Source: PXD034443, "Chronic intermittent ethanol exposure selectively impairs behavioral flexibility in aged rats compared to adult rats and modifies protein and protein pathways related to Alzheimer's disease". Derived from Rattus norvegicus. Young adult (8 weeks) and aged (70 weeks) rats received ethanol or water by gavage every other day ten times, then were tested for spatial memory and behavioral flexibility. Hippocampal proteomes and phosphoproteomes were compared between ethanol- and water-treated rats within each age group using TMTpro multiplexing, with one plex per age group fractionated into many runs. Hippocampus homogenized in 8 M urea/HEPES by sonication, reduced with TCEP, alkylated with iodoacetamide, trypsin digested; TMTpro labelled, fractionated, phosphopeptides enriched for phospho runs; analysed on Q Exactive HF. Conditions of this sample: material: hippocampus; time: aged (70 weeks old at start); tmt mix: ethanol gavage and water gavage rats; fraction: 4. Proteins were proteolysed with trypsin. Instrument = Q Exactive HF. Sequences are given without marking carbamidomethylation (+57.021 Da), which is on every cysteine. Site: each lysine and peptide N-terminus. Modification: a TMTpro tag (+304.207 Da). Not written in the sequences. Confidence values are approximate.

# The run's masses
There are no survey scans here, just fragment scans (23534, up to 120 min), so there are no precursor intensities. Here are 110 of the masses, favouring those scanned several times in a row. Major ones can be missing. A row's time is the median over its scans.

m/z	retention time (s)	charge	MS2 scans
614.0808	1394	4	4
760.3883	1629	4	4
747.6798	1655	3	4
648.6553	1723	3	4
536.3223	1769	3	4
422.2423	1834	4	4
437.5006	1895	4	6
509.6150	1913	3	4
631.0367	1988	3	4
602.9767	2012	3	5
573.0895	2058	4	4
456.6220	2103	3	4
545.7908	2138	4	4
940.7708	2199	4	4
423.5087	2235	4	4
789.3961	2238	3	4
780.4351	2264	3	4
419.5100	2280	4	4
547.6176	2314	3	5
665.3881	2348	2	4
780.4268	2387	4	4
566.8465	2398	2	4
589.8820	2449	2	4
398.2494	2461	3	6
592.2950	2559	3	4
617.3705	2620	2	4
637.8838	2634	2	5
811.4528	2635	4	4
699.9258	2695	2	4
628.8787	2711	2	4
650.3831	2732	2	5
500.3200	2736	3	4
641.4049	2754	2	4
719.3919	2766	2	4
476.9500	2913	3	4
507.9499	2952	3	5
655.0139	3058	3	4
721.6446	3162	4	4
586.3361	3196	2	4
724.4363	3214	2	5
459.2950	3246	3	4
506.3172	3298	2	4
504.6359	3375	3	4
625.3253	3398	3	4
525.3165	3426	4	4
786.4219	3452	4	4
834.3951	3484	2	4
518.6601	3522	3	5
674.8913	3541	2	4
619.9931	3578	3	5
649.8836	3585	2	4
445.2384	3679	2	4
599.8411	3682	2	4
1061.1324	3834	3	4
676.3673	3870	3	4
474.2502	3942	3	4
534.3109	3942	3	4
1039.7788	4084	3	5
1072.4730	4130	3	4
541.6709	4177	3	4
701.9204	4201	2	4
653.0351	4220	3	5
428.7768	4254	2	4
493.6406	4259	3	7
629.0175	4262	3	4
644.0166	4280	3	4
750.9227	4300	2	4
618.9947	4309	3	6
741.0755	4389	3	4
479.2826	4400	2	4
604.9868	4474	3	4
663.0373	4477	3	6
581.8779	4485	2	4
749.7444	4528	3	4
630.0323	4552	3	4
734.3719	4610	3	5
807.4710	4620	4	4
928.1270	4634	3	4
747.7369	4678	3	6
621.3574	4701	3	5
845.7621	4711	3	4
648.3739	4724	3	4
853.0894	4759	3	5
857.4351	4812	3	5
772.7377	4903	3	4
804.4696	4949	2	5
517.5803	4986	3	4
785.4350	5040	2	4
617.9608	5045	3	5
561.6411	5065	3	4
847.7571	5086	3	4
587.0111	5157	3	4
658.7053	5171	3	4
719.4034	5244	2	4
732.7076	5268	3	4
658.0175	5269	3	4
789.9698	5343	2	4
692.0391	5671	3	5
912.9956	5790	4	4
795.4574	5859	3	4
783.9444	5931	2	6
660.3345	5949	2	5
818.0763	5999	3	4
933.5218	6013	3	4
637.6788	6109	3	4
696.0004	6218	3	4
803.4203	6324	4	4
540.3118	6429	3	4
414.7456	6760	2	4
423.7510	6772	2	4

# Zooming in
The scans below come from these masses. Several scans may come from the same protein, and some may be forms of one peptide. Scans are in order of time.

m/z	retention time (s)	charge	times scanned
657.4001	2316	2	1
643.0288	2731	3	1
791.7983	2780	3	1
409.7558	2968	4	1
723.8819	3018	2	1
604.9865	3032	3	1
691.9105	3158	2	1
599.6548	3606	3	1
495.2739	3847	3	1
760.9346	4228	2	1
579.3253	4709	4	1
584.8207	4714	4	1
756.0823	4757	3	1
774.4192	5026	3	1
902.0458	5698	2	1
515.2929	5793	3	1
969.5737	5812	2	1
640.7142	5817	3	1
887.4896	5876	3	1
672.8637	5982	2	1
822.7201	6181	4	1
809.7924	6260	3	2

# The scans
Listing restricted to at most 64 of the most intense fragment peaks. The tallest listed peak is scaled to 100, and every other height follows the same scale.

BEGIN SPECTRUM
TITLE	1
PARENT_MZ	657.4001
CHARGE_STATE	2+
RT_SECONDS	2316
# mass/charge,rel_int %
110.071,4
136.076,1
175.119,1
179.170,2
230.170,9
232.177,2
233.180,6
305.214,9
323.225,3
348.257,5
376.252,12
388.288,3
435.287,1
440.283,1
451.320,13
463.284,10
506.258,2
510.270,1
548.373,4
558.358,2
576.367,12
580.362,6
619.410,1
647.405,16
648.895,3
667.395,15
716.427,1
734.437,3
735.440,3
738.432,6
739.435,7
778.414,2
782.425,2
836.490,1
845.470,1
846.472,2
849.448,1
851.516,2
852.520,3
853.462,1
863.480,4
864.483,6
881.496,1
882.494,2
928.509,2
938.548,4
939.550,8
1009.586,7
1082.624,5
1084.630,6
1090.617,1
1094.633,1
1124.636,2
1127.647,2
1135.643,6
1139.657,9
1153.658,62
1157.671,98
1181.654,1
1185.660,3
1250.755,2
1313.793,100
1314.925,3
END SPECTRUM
Hits:
#1 ASLASEK [60%]
#2 something unlisted [40%]
Marked peaks:
ion	m/z
whole tag	305.214
a1	348.257
b1	376.252
a2	435.287
y1	451.320
b2	463.284
a3	548.373
b3-18	558.358
b3	576.367
y2	580.362
a4	619.410
b4	647.405
y3	667.395
b5-18	716.427
b5	734.437
y4	738.432
b6-18	845.470
y5	851.516
b6	863.480
y6	938.548
precursor	1313.793

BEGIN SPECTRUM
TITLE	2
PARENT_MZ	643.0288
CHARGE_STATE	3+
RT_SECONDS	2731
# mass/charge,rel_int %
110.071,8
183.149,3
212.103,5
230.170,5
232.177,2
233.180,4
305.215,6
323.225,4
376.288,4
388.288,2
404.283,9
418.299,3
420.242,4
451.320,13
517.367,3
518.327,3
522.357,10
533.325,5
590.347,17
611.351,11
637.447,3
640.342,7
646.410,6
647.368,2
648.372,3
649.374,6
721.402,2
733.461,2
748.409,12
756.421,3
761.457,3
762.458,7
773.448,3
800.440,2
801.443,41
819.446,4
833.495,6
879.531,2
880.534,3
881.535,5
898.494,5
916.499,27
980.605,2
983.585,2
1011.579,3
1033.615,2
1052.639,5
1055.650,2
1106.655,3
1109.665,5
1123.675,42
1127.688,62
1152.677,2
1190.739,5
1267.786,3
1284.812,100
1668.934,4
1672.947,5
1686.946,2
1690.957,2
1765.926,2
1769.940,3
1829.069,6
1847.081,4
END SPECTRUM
Hits:
#1 DLGPNPIPAHCK [99%]
Marked peaks:
ion	m/z
imm. H	110.071
whole tag	305.215
b1	420.242
y1	451.320
b2	533.325
b3	590.347
y2	611.351
y3	748.409
a5	773.448
b5	801.443
y4	819.446
b6	898.494
y5	916.499
a7	983.585
b7	1011.579

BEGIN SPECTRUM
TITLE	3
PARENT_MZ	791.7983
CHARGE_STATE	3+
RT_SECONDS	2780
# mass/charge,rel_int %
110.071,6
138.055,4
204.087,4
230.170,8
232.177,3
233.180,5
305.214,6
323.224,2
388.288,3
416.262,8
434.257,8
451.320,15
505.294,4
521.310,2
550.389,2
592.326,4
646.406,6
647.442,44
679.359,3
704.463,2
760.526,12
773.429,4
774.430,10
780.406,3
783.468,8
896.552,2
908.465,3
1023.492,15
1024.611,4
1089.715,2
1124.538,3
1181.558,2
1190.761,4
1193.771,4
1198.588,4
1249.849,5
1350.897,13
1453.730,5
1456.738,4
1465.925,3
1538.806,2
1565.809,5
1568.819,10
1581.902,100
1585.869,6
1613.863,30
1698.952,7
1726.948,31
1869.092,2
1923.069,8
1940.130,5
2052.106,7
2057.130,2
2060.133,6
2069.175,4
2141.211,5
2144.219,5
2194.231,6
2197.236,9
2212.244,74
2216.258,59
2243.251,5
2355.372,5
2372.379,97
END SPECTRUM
Hits:
#1 EASSTQDTGKLPVK [99%]
Marked peaks:
ion	m/z
whole tag	305.214
b1	434.257
y1	451.320
b2	505.294
y2	550.389
b3	592.326
y3	647.442
b4	679.359
int(TGKL)	704.463
y4	760.526
b5	780.406
b6	908.465
b7	1023.492
b8	1124.538
b9	1181.558
y6	1249.849
y7	1350.897
y8	1465.925
a10	1585.869
b10	1613.863
a11	1698.952
b11	1726.948
y12	1869.092
b13	1923.069
y13	1940.130

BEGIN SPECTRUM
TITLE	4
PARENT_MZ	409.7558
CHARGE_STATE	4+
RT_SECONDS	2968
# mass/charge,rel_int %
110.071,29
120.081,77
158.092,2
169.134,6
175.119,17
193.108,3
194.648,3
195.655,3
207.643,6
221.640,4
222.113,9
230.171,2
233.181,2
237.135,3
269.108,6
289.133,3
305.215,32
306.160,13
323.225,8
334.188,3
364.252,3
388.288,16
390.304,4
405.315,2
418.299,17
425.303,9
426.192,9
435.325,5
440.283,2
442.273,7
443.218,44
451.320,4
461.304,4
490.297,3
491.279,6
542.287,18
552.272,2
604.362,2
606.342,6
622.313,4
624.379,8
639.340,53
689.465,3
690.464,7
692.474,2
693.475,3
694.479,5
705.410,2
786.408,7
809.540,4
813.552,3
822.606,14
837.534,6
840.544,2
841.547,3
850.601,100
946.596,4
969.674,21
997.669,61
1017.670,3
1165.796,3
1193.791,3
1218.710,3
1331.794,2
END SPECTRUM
Hits:
#1 LKFPVHMR [99%]
Marked peaks:
ion	m/z
imm. H	110.071
imm. F	120.081
y1-17	158.092
y1	175.119
y3^2	222.113
int(VH)	237.135
int(HM)	269.108
y2-17	289.133
whole tag	305.215
y2	306.160
int(PVH)	334.188
a1	390.304
b1	418.299
y3-17	426.192
y3	443.218
y4	542.287
y5-17	622.313
y5	639.340
y6	786.408
a2	822.606
b2	850.601
a3	969.674
b3	997.669
a5	1165.796
b5	1193.791
y7	1218.710

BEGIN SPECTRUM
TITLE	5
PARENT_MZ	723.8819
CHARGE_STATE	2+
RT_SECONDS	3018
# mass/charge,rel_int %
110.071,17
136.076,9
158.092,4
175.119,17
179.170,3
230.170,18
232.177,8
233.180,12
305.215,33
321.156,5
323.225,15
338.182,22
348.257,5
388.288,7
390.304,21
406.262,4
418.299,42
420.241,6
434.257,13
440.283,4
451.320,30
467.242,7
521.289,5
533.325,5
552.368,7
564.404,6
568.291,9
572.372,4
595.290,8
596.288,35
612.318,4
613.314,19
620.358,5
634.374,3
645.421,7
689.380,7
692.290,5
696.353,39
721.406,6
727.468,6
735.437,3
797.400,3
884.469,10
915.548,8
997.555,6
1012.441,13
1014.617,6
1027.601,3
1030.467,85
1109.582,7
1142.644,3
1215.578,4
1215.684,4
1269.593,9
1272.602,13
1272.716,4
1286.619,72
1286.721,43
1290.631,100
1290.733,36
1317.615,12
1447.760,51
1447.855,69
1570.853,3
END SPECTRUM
Hits:
#1 LPGYSSAEYR [90%]
Marked peaks:
ion	m/z
imm. Y	136.076
y1-17	158.092
y1	175.119
whole tag	305.215
y2-17	321.156
y2	338.182
a1	390.304
b1	418.299
b3	572.372
b4	735.437
y9-17	1012.441
b8	1109.582

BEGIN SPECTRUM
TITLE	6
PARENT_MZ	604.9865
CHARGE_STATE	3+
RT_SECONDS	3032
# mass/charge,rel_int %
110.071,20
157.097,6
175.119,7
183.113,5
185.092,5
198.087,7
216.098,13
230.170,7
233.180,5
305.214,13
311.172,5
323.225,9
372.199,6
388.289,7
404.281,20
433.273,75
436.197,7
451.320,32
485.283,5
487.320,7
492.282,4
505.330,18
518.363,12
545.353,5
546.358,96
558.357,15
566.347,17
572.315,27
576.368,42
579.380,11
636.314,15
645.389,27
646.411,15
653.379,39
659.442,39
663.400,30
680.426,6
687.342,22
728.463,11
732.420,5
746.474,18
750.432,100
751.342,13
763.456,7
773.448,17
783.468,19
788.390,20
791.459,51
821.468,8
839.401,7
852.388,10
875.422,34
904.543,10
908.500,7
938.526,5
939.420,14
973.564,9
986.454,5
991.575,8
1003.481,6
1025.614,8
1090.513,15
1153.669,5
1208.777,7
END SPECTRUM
Hits:
#1 QILSQSTDSLNM(+15.99)R [99%]
Marked peaks:
ion	m/z
y1	175.119
whole tag	305.214
y3-64	372.199
b1	433.273
y3	436.197
y4-64	485.283
a2	518.363
b2	546.358
y5-64	572.315
y5	636.314
b3	659.442
y6-64	687.342
b4-18	728.463
b4	746.474
y6	751.342
y7-64	788.390
y7	852.388
y8-64	875.422
y8	939.420
y9-64	1003.481
y10-64	1090.513

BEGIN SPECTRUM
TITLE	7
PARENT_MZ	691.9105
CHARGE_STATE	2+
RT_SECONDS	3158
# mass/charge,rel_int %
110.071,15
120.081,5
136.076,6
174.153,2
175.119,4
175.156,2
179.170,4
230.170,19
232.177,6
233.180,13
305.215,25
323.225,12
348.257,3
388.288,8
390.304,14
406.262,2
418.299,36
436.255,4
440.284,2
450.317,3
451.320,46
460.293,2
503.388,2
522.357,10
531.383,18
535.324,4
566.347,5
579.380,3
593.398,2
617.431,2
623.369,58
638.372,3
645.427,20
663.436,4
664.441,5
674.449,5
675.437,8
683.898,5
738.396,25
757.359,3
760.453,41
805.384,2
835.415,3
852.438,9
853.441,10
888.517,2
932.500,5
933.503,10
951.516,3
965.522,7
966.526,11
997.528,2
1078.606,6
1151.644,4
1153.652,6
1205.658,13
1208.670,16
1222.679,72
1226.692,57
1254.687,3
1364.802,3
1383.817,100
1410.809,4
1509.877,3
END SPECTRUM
Hits:
#1 LLNN(+0.98)GDK [99%]
Marked peaks:
ion	m/z
whole tag	305.215
a1	390.304
b1	418.299
y1	451.320
a2	503.388
b2	531.383
y2	566.347
a3	617.431
y3	623.369
b3	645.427
y4	738.396
b4	760.453
y5-17	835.415
y5	852.438
b6	932.500
y6	965.522

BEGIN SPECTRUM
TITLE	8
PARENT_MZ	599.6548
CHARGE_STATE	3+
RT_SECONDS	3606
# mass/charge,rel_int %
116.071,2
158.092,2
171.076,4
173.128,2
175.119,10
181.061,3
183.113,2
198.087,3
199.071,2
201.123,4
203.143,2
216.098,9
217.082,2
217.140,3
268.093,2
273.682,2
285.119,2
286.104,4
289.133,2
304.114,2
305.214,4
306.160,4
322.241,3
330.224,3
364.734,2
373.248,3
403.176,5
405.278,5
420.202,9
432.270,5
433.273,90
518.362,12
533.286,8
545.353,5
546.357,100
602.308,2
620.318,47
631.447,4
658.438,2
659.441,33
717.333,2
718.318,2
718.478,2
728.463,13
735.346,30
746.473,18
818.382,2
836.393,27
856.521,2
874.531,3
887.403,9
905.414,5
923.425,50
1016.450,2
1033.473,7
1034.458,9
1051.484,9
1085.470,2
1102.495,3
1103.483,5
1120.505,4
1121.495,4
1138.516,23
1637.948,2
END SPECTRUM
Relative to scan 6, the neutral mass is about 16.00 Da lighter. The peaks in common include scan 6's b1, b2, b3, b4 and y1. Moved by the same mass: that scan's y3 to 420.202, y5 to 620.318, y6 to 735.346, y7 to 836.393, y8 to 923.425.
Hits:
#1 QILSQSTDSLNMR [99%]
Marked peaks:
ion	m/z
y1-17	158.092
int(LS-28)	173.128
y1	175.119
int(LS-18)	183.113
int(SQ-18)	198.087
int(TD-18)	199.071
int(LS)	201.123
int(SQ)	216.098
int(TD)	217.082
int(STD-18)	286.104
y2-17	289.133
int(STD)	304.114
whole tag	305.214
y2	306.160
y3-17	403.176
a1	405.278
y3	420.202
b1	433.273
a2	518.362
y4	533.286
b2	546.357
y5-18	602.308
y5	620.318
a3	631.447
b3	659.441
y6-18	717.333
y6-17	718.318
a4	718.478
b4-18	728.463
y6	735.346
b4	746.473
y7-18	818.382
y7	836.393
b5-18	856.521
b5	874.531
y8-18	905.414
y8	923.425
y9-18	1033.473
y9-17	1034.458
y9	1051.484
y10-18	1120.505
y10-17	1121.495
y10	1138.516

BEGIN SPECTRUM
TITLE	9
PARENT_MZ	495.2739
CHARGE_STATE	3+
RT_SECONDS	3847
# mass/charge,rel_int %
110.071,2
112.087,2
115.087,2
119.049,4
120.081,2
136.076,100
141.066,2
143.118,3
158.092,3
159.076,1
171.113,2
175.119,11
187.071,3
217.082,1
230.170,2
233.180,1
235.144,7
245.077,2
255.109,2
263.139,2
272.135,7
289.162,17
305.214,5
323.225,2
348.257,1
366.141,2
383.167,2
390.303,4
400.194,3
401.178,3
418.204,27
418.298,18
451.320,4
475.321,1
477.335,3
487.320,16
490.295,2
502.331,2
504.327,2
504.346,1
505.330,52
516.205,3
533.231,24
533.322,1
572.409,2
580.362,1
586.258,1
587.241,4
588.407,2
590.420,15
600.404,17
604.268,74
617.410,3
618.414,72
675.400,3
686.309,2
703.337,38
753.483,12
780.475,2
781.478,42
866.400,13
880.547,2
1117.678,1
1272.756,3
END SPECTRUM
Hits:
#1 LSLYVADENR [99%]
Marked peaks:
ion	m/z
imm. R-17	112.087
imm. Y	136.076
int(VA-28)	143.118
y1-17	158.092
int(AD-28)	159.076
int(VA)	171.113
y1	175.119
int(AD)	187.071
int(DE-28)	217.082
int(YV-28)	235.144
int(DE)	245.077
int(YV)	263.139
y2-17	272.135
y2	289.162
whole tag	305.214
a1	390.303
y3-18	400.194
y3-17	401.178
y3	418.204
b1	418.298
a2	477.335
b2-18	487.320
b2	505.330
y4-17	516.205
y4	533.231
y5-18	586.258
y5-17	587.241
a3	590.420
b3-18	600.404
y5	604.268
b3	618.414
y6-17	686.309
y6	703.337
a4	753.483
b4	781.478
y7	866.400
b5	880.547

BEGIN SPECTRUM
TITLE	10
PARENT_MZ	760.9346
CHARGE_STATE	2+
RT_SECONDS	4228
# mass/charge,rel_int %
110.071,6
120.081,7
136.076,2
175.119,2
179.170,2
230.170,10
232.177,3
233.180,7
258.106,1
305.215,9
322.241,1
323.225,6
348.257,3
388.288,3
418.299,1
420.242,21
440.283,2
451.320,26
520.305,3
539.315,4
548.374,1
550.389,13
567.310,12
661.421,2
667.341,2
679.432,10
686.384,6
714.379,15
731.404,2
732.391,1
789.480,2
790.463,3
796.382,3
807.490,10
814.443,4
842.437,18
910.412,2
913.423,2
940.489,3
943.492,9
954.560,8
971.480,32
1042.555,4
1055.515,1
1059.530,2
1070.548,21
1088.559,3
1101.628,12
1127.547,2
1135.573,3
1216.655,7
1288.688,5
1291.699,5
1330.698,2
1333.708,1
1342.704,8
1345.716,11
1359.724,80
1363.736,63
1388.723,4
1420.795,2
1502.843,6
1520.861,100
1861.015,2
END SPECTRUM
Hits:
#1 DFFQEVK [99%]
Marked peaks:
ion	m/z
imm. F	120.081
whole tag	305.215
b1	420.242
y1	451.320
a2	539.315
y2	550.389
b2	567.310
y3-18	661.421
y3	679.432
a3	686.384
b3	714.379
y4-18	789.480
y4-17	790.463
y4	807.490
a4	814.443
b4	842.437
y5	954.560
b5	971.480
a6	1042.555
b6	1070.548
y6	1101.628
precursor	1520.861

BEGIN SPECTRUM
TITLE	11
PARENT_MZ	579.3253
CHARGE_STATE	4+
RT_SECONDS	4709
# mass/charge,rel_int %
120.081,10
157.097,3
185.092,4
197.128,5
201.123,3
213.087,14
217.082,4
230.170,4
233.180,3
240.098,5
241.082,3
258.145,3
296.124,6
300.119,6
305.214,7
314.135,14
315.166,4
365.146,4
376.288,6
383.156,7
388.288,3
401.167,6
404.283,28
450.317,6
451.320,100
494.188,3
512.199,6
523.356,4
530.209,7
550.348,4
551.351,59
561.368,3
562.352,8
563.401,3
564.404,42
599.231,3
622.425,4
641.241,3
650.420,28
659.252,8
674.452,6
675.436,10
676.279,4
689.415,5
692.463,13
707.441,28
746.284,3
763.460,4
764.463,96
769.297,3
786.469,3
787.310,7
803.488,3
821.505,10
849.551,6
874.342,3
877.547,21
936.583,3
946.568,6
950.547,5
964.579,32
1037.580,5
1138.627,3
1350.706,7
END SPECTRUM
Hits:
#1 VFVGGLSPDTSEEQIK [99%]
Marked peaks:
ion	m/z
imm. F	120.081
int(VG)	157.097
int(SP)	185.092
int(LS)	201.123
int(PD)	213.087
int(DT)	217.082
int(GLS)	258.145
int(PDT-18)	296.124
int(SPD)	300.119
whole tag	305.214
int(PDT)	314.135
int(GGLS)	315.166
a1	376.288
int(SPDT)	401.167
b1	404.283
y1	451.320
a2	523.356
int(PDTSE)	530.209
b2	551.351
y2	564.404
a3	622.425
b3	650.420
int(PDTSEE)	659.252
y3-18	674.452
y3-17	675.436
y3	692.463
b4	707.441
b5	764.463
y4-18	803.488
y4	821.505
a6	849.551
b6	877.547
a7	936.583
b7-18	946.568
y5	950.547
b7	964.579
y6	1037.580
y7	1138.627
y9	1350.706

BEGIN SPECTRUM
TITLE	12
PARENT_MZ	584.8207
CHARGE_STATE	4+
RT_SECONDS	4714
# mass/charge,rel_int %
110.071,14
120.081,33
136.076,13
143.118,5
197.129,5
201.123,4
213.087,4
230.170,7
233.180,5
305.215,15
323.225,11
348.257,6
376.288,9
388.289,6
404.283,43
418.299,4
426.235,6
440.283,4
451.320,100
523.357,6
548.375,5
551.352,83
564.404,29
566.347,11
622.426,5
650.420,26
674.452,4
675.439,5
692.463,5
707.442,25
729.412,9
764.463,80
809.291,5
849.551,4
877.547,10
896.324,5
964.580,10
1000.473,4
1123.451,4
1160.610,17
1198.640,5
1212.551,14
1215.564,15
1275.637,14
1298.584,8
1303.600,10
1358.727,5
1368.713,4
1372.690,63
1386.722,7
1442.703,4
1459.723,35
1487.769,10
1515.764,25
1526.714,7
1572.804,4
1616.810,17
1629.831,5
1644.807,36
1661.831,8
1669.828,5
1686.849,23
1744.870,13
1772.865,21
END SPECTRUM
Relative to scan 11, this peptide measures about 21.98 Da heavier. The peaks in common include scan 11's b3, b4, b5, b6, b7, y1, y2 and y3. Moved by the same mass: scan 11's y9 to 1372.690.
Hits:
#1 VFVGGLSPDTSEEQIK + a sodium ion in place of a proton (+21.982 Da) (site open) [90%]
Marked peaks:
ion	m/z
imm. F	120.081
int(LS)	201.123
whole tag	305.215
a1	376.288
b1	404.283
y1	451.320
a2	523.357
b2	551.352
y2	564.404
a3	622.426
b3	650.420
y3-18	674.452
y3-17	675.439
y3	692.463
b4	707.442
b5	764.463
a6	849.551
b6	877.547
b7	964.580
b9	1198.640
y8	1275.637
a11	1358.727
b11-18	1368.713
y9	1372.690
b11	1386.722
y10-17	1442.703
y10	1459.723
a12	1487.769
b12	1515.764
y11	1572.804
a13	1616.810
y12	1629.831
b13	1644.807
y13-17	1669.828
y13	1686.849
a14	1744.870
b14	1772.865

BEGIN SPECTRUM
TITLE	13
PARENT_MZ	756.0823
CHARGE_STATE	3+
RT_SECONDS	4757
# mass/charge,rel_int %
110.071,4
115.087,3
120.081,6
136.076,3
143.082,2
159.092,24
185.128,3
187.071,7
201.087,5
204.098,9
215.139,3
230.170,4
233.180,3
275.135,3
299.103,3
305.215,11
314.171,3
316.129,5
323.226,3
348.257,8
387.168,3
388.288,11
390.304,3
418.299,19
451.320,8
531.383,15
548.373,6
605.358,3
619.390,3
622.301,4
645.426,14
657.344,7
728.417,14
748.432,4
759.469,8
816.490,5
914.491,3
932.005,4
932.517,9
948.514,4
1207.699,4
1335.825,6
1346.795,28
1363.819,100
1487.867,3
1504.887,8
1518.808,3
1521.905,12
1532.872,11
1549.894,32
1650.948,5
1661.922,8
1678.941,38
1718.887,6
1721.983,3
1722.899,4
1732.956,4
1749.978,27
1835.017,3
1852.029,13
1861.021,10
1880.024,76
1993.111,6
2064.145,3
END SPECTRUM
Against scan 7, this peptide measures about 883.42 Da heavier. The peaks in common include that scan's b1, b2 and b3.
Hits:
#1 LLNNGDKWEAEIAAN [99%]
Marked peaks:
ion	m/z
int(AA-28)	115.087
int(AA)	143.082
imm. W	159.092
int(IA)	185.128
y2-17	187.071
int(EA)	201.087
y2	204.098
y3	275.135
whole tag	305.215
int(AEI)	314.171
int(WE)	316.129
int(WEA)	387.168
a1	390.304
b1	418.299
b2	531.383
int(GDK)	605.358
int(KW)	619.390
b3	645.426
int(KWE)	748.432
b4	759.469
b5	816.490
b6-17	914.491
a7	1335.825
b7-17	1346.795
b7	1363.819
a8	1521.905
b8-17	1532.872
b8	1549.894
a9	1650.948
b9-17	1661.922
b9	1678.941
a10	1721.983
b10-17	1732.956
b10	1749.978
b11-18	1861.021

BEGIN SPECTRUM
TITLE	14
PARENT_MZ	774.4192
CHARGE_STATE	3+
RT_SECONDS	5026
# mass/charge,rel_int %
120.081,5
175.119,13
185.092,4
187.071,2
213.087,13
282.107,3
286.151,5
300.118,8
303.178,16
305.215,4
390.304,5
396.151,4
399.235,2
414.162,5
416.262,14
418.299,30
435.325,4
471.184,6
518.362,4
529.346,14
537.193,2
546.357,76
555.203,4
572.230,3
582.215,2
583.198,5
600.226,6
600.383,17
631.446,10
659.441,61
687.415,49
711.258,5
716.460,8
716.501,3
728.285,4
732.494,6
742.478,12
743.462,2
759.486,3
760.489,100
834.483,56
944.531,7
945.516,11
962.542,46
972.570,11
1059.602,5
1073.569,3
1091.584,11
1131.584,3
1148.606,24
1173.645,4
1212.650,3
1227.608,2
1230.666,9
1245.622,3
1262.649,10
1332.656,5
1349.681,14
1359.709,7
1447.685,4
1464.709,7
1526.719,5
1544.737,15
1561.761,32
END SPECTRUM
Hits:
#1 LQITPDSNGEQFSALIQR [99%]
Marked peaks:
ion	m/z
imm. F	120.081
y1	175.119
int(PD-28)	185.092
int(GE)	187.071
int(PD)	213.087
int(PDS-18)	282.107
y2-17	286.151
int(PDS)	300.118
y2	303.178
whole tag	305.215
a1	390.304
y3-17	399.235
int(PDSN)	414.162
y3	416.262
b1	418.299
int(PDSNG)	471.184
a2	518.362
y4	529.346
b2	546.357
int(PDSNGE)	600.226
y5	600.383
a3	631.446
b3	659.441
y6	687.415
a4	732.494
b4-18	742.478
b4-17	743.462
b4	760.489
y7	834.483
y8-18	944.531
y8-17	945.516
y8	962.542
b6	972.570
b7	1059.602
y9-18	1073.569
y9	1091.584
y10-17	1131.584
y10	1148.606
b8	1173.645
b9-18	1212.650
b9	1230.666
y11-17	1245.622
y11	1262.649
y12-17	1332.656
y12	1349.681
b10	1359.709
y13-17	1447.685
y13	1464.709
y14-17	1544.737
y14	1561.761

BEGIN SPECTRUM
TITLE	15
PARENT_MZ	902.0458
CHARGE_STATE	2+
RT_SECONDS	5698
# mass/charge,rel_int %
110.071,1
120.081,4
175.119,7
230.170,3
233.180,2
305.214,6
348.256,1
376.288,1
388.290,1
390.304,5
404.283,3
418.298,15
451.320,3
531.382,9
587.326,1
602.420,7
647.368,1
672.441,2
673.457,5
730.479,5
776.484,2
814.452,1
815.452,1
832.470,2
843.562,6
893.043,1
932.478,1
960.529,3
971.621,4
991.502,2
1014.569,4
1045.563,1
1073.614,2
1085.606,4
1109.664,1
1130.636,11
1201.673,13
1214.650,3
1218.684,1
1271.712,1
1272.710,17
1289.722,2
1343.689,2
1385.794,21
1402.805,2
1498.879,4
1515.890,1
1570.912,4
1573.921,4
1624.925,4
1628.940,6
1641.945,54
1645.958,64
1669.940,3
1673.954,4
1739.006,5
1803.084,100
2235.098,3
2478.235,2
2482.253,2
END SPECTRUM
Hits:
#1 LLAAGLQCSALLLR [99%]
Marked peaks:
ion	m/z
y1	175.119
whole tag	305.214
a1	390.304
b1	418.298
b2	531.382
b3	602.420
y6	672.441
b4	673.457
b5	730.479
y7-17	815.452
y7	832.470
b6	843.562
precursor-18^2	893.043
y8	960.529
b7	971.621
y9	1073.614
y10	1130.636
y11	1201.673
b9	1218.684
b10-18	1271.712
y12	1272.710
b10	1289.722
y13	1385.794
b11	1402.805
b12	1515.890
precursor	1803.084

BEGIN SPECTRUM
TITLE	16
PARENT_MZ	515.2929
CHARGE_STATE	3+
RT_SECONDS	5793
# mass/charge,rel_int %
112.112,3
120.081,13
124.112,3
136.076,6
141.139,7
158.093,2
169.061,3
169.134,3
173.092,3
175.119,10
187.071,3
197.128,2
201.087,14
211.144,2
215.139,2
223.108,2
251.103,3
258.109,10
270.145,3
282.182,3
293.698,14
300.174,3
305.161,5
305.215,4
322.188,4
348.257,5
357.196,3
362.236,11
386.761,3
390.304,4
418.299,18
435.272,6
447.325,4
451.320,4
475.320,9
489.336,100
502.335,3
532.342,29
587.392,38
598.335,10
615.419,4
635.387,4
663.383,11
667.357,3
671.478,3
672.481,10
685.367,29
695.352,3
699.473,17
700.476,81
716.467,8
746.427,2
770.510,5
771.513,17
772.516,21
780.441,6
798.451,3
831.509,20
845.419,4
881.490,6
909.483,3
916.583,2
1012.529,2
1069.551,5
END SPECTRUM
Hits:
#1 GLGMT(-18.01)LSYLFR [90%]
Marked peaks:
ion	m/z
imm. F	120.081
imm. Y	136.076
y1-17	158.093
y1	175.119
y2-17	305.161
whole tag	305.215
y2	322.188
b1	362.236
y3	435.272
a2	447.325
b2	475.320
b3	532.342
y4	598.335
a4	635.387
b4	663.383
y5-18	667.357
y5	685.367
y6-18	780.441
y6	798.451
y7	881.490
y8	1012.529
y9	1069.551

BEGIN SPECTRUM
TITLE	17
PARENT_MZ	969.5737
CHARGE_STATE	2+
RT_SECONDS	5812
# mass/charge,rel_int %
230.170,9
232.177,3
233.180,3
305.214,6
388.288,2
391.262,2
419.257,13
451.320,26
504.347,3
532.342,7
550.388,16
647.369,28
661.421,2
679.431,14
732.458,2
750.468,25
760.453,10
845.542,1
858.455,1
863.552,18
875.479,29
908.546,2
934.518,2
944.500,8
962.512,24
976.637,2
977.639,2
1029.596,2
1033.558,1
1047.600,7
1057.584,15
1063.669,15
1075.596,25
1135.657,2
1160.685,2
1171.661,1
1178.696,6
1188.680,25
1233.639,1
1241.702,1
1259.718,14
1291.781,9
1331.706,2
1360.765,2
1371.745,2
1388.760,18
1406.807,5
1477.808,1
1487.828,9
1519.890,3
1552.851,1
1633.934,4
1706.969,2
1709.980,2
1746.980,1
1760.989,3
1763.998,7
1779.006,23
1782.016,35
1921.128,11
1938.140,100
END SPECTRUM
Hits:
#1 NLDLDSIIAEVK [99%]
Marked peaks:
ion	m/z
whole tag	305.214
a1	391.262
b1	419.257
y1	451.320
a2	504.347
b2	532.342
y2	550.388
b3	647.369
y3-18	661.421
y3	679.431
y4-18	732.458
y4	750.468
b4	760.453
y5-18	845.542
b5-17	858.455
y5	863.552
b5	875.479
a6	934.518
b6-18	944.500
b6	962.512
y6	976.637
y6 13C	977.639
a7	1047.600
b7-18	1057.584
y7	1063.669
b7	1075.596
y8-18	1160.685
b8-17	1171.661
y8	1178.696
b8	1188.680
b9-18	1241.702
b9	1259.718
y9	1291.781
a10	1360.765
b10-17	1371.745
b10	1388.760
y10	1406.807
b11	1487.828
y11	1519.890
precursor	1938.140

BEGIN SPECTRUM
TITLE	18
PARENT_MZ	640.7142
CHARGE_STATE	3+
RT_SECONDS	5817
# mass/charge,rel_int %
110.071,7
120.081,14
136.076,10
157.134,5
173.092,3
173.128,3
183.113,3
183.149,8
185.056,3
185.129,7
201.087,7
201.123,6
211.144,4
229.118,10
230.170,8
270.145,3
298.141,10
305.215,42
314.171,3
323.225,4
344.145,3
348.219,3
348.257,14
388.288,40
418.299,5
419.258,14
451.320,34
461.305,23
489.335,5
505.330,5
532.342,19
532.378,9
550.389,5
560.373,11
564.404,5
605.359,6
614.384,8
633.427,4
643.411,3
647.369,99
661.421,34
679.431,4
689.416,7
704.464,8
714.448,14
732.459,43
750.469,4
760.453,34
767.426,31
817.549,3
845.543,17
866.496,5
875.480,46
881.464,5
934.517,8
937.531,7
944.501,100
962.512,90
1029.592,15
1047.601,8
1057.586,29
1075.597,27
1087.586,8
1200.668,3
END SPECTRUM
Hits: no peptide assigned

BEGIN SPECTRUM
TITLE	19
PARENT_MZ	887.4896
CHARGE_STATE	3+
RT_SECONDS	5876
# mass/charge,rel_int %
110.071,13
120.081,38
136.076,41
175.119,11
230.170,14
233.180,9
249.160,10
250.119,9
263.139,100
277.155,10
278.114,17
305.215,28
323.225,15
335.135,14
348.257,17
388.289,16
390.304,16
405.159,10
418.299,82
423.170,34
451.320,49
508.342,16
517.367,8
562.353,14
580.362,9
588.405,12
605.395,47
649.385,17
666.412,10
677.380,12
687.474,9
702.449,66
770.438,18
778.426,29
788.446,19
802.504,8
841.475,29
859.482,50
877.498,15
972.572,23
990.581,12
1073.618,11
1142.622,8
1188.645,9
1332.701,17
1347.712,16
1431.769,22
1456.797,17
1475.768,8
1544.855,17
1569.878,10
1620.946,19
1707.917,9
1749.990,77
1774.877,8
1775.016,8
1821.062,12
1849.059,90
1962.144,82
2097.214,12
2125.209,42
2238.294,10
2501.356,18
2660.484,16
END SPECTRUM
Hits:
#1 LPGESAITDKEVIYICPF [99%]
Marked peaks:
ion	m/z
imm. F	120.081
imm. Y	136.076
int(IY-28)	249.160
y2	263.139
int(IY)	277.155
whole tag	305.215
a1	390.304
y3-18	405.159
b1	418.299
y3	423.170
int(KE)	562.353
int(TDK)	649.385
int(DKE)	677.380
b5-18	770.438
int(TDKE)	778.426
b5	788.446
b6-18	841.475
b6	859.482
b7	972.572
b8	1073.618
b9	1188.645
b10	1620.946
b11	1749.990
a12	1821.062
b12	1849.059
b13	1962.144
a14	2097.214
b14	2125.209
b15	2238.294

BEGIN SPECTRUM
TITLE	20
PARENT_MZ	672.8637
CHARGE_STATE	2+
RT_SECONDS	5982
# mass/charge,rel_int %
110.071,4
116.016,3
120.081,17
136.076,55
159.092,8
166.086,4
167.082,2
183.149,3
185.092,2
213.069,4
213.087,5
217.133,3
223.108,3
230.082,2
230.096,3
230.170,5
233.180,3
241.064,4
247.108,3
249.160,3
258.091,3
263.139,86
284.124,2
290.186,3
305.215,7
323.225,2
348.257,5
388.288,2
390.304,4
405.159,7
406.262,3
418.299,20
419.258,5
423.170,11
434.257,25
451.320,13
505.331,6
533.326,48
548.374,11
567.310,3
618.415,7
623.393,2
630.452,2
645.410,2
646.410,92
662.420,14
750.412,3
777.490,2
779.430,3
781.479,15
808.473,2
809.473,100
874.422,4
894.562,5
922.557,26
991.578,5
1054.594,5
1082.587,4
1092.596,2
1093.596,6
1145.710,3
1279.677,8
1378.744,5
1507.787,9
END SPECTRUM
Relative to scan 19, the neutral mass is about 1315.73 Da lighter. Recurring here: that scan's y2 and y3. Shifted by that mass: scan 19's b11 to 434.257 (b1 here), b12 to 533.326 (b2 here), b13 to 646.410 (b3 here), b14 to 809.473 (b4 here), b15 to 922.557 (b5 here).
Hits:
#1 EVIYICPF [99%]
Marked peaks:
ion	m/z
imm. F	120.081
imm. Y	136.076
y1	166.086
int(CP-28)	230.096
int(CP)	258.091
y2	263.139
whole tag	305.215
y3-18	405.159
a1	406.262
y3	423.170
b1	434.257
a2	505.331
b2	533.326
a3	618.415
b3	646.410
a4	781.479
b4	809.473
a5	894.562
b5	922.557
a6	1054.594
b6	1082.587

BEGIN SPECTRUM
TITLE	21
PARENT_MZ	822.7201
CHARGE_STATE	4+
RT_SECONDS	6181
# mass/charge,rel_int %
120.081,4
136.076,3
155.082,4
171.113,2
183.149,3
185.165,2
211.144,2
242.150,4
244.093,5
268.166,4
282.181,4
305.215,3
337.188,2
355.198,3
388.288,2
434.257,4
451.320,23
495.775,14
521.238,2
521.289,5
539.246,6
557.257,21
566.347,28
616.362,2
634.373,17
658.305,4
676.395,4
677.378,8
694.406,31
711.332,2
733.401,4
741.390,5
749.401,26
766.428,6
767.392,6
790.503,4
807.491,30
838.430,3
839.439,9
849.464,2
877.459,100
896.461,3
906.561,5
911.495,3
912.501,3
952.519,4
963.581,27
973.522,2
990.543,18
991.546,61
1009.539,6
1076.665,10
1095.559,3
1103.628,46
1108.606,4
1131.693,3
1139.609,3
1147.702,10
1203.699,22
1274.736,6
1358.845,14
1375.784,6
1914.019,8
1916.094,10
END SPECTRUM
Hits:
#1 ESLDQIIVATPGLSSDPIALGVLQDK [99%]
Marked peaks:
ion	m/z
int(PG)	155.082
int(VA)	171.113
int(PI-28)	183.149
int(PI)	211.144
int(QI)	242.150
int(DQ)	244.093
int(PGL)	268.166
int(PIA)	282.181
whole tag	305.215
int(PGLS)	355.198
b1	434.257
y1	451.320
b2	521.289
int(PGLSSD)	557.257
y2	566.347
b3-18	616.362
b3	634.373
y3-18	676.395
y3-17	677.378
y3	694.406
b4	749.401
y4	807.491
a5	849.464
b5	877.459
y5	906.561
y6	963.581
b6-17	973.522
b6	990.543
y7	1076.665
b7	1103.628
y8	1147.702
y24-17^2	1375.784
b16-17	1914.019

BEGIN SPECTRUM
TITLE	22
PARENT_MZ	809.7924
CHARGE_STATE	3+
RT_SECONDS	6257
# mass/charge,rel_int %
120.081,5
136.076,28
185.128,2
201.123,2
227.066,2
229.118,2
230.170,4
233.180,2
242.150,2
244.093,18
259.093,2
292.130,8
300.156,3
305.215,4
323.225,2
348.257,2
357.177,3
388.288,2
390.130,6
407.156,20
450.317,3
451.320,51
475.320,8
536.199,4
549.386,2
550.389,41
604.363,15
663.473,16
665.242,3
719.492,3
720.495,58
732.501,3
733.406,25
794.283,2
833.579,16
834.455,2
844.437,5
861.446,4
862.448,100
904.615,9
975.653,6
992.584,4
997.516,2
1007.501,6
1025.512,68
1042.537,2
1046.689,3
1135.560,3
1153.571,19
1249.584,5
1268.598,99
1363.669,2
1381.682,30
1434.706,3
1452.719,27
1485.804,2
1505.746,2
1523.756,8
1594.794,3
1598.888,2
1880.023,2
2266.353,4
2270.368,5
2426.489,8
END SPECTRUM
Hits:
#1 GIEEEYQDLAAALGLVK [99%]
Marked peaks:
ion	m/z
imm. Y	136.076
int(LA)	185.128
int(DL-28)	201.123
int(DL)	229.118
int(ALG)	242.150
int(QD)	244.093
int(EE)	259.093
int(YQ)	292.130
int(DLA)	300.156
whole tag	305.215
int(QDL)	357.177
int(YQD)	407.156
y1	451.320
b2	475.320
int(EYQD)	536.199
y2	550.389
b3	604.363
y3	663.473
y4	720.495
b4	733.406
y5	833.579
a5	834.455
b5-18	844.437
b5	862.448
y6	904.615
y7	975.653
a6	997.516
b6-18	1007.501
b6	1025.512
y8	1046.689
b7-18	1135.560
b7	1153.571
b8	1268.598
b9-18	1363.669
b9	1381.682
b10-18	1434.706
b10	1452.719
b11-18	1505.746
b11	1523.756
b12	1594.794

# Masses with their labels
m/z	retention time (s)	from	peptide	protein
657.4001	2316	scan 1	ASLASEK (uncertain)	-
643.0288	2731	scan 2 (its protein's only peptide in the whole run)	DLGPNPIPAHCK	Pcdh17 (rests on one peptide)
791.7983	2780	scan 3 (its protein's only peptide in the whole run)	EASSTQDTGKLPVK	Csk (rests on one peptide)
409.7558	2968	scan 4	LKFPVHMR	Nedd4l
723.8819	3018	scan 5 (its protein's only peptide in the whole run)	LPGYSSAEYR	Sos2 (rests on one peptide)
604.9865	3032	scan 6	QILSQSTDSLNM(+15.99)R	Arhgef2
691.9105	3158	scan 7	LLNN(+0.98)GDK	Ndufs8
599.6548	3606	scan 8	QILSQSTDSLNMR	Arhgef2
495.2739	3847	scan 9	LSLYVADENR	Nedd4l
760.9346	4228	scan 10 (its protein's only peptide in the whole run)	DFFQEVK	Txndc9 (rests on one peptide)
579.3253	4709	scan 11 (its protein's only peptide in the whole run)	VFVGGLSPDTSEEQIK	Hnrnpdl (rests on one peptide)
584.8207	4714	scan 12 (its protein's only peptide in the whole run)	VFVGGLSPDTSEEQIK + a sodium ion in place of a proton (+21.982 Da) (site open)	Hnrnpdl (rests on one peptide)
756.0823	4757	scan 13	LLNNGDKWEAEIAAN	Ndufs8
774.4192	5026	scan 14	LQITPDSNGEQFSALIQR	Nedd4l
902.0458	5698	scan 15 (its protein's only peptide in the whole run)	LLAAGLQCSALLLR	Csad (rests on one peptide)
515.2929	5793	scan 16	GLGMT(-18.01)LSYLFR	Ndufs8
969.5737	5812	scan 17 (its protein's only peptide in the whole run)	NLDLDSIIAEVK	KRT5 of Homo sapiens (or a close relative), a contaminant (rests on one peptide)
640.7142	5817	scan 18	unlabelled	-
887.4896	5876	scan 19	LPGESAITDKEVIYICPF	Mtm1
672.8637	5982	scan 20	EVIYICPF	Mtm1
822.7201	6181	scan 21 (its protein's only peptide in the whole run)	ESLDQIIVATPGLSSDPIALGVLQDK	Ubl7 (rests on one peptide)
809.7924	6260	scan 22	GIEEEYQDLAAALGLVK	Arhgef2

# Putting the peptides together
- Scans 4, 9 and 14: 3 peptides of HECT-type E3 ubiquitin transferase (Nedd4l, F1LRN8). These scans cover residues 47-56, 316-333 and 531-538 of its 977 residues.
- Scans 6, 8 and 22: 2 peptides of Rho guanine nucleotide exchange factor 2 (Arhgef2, Q5FVC2). These scans cover residues 169-181 and 408-424 of its 985 residues.
- Scans 7, 13 and 16: 3 peptides of NADH dehydrogenase [ubiquinone] iron-sulfur protein 8, mitochondrial (Ndufs8, A0A8I6AL00). These scans cover residues 96-106 and 217-231 of its 239 residues.
- Scans 19 and 20: 2 peptides of Myotubularin (Mtm1, Q6AXQ4). These scans cover residues 38-55 of its 602 residues.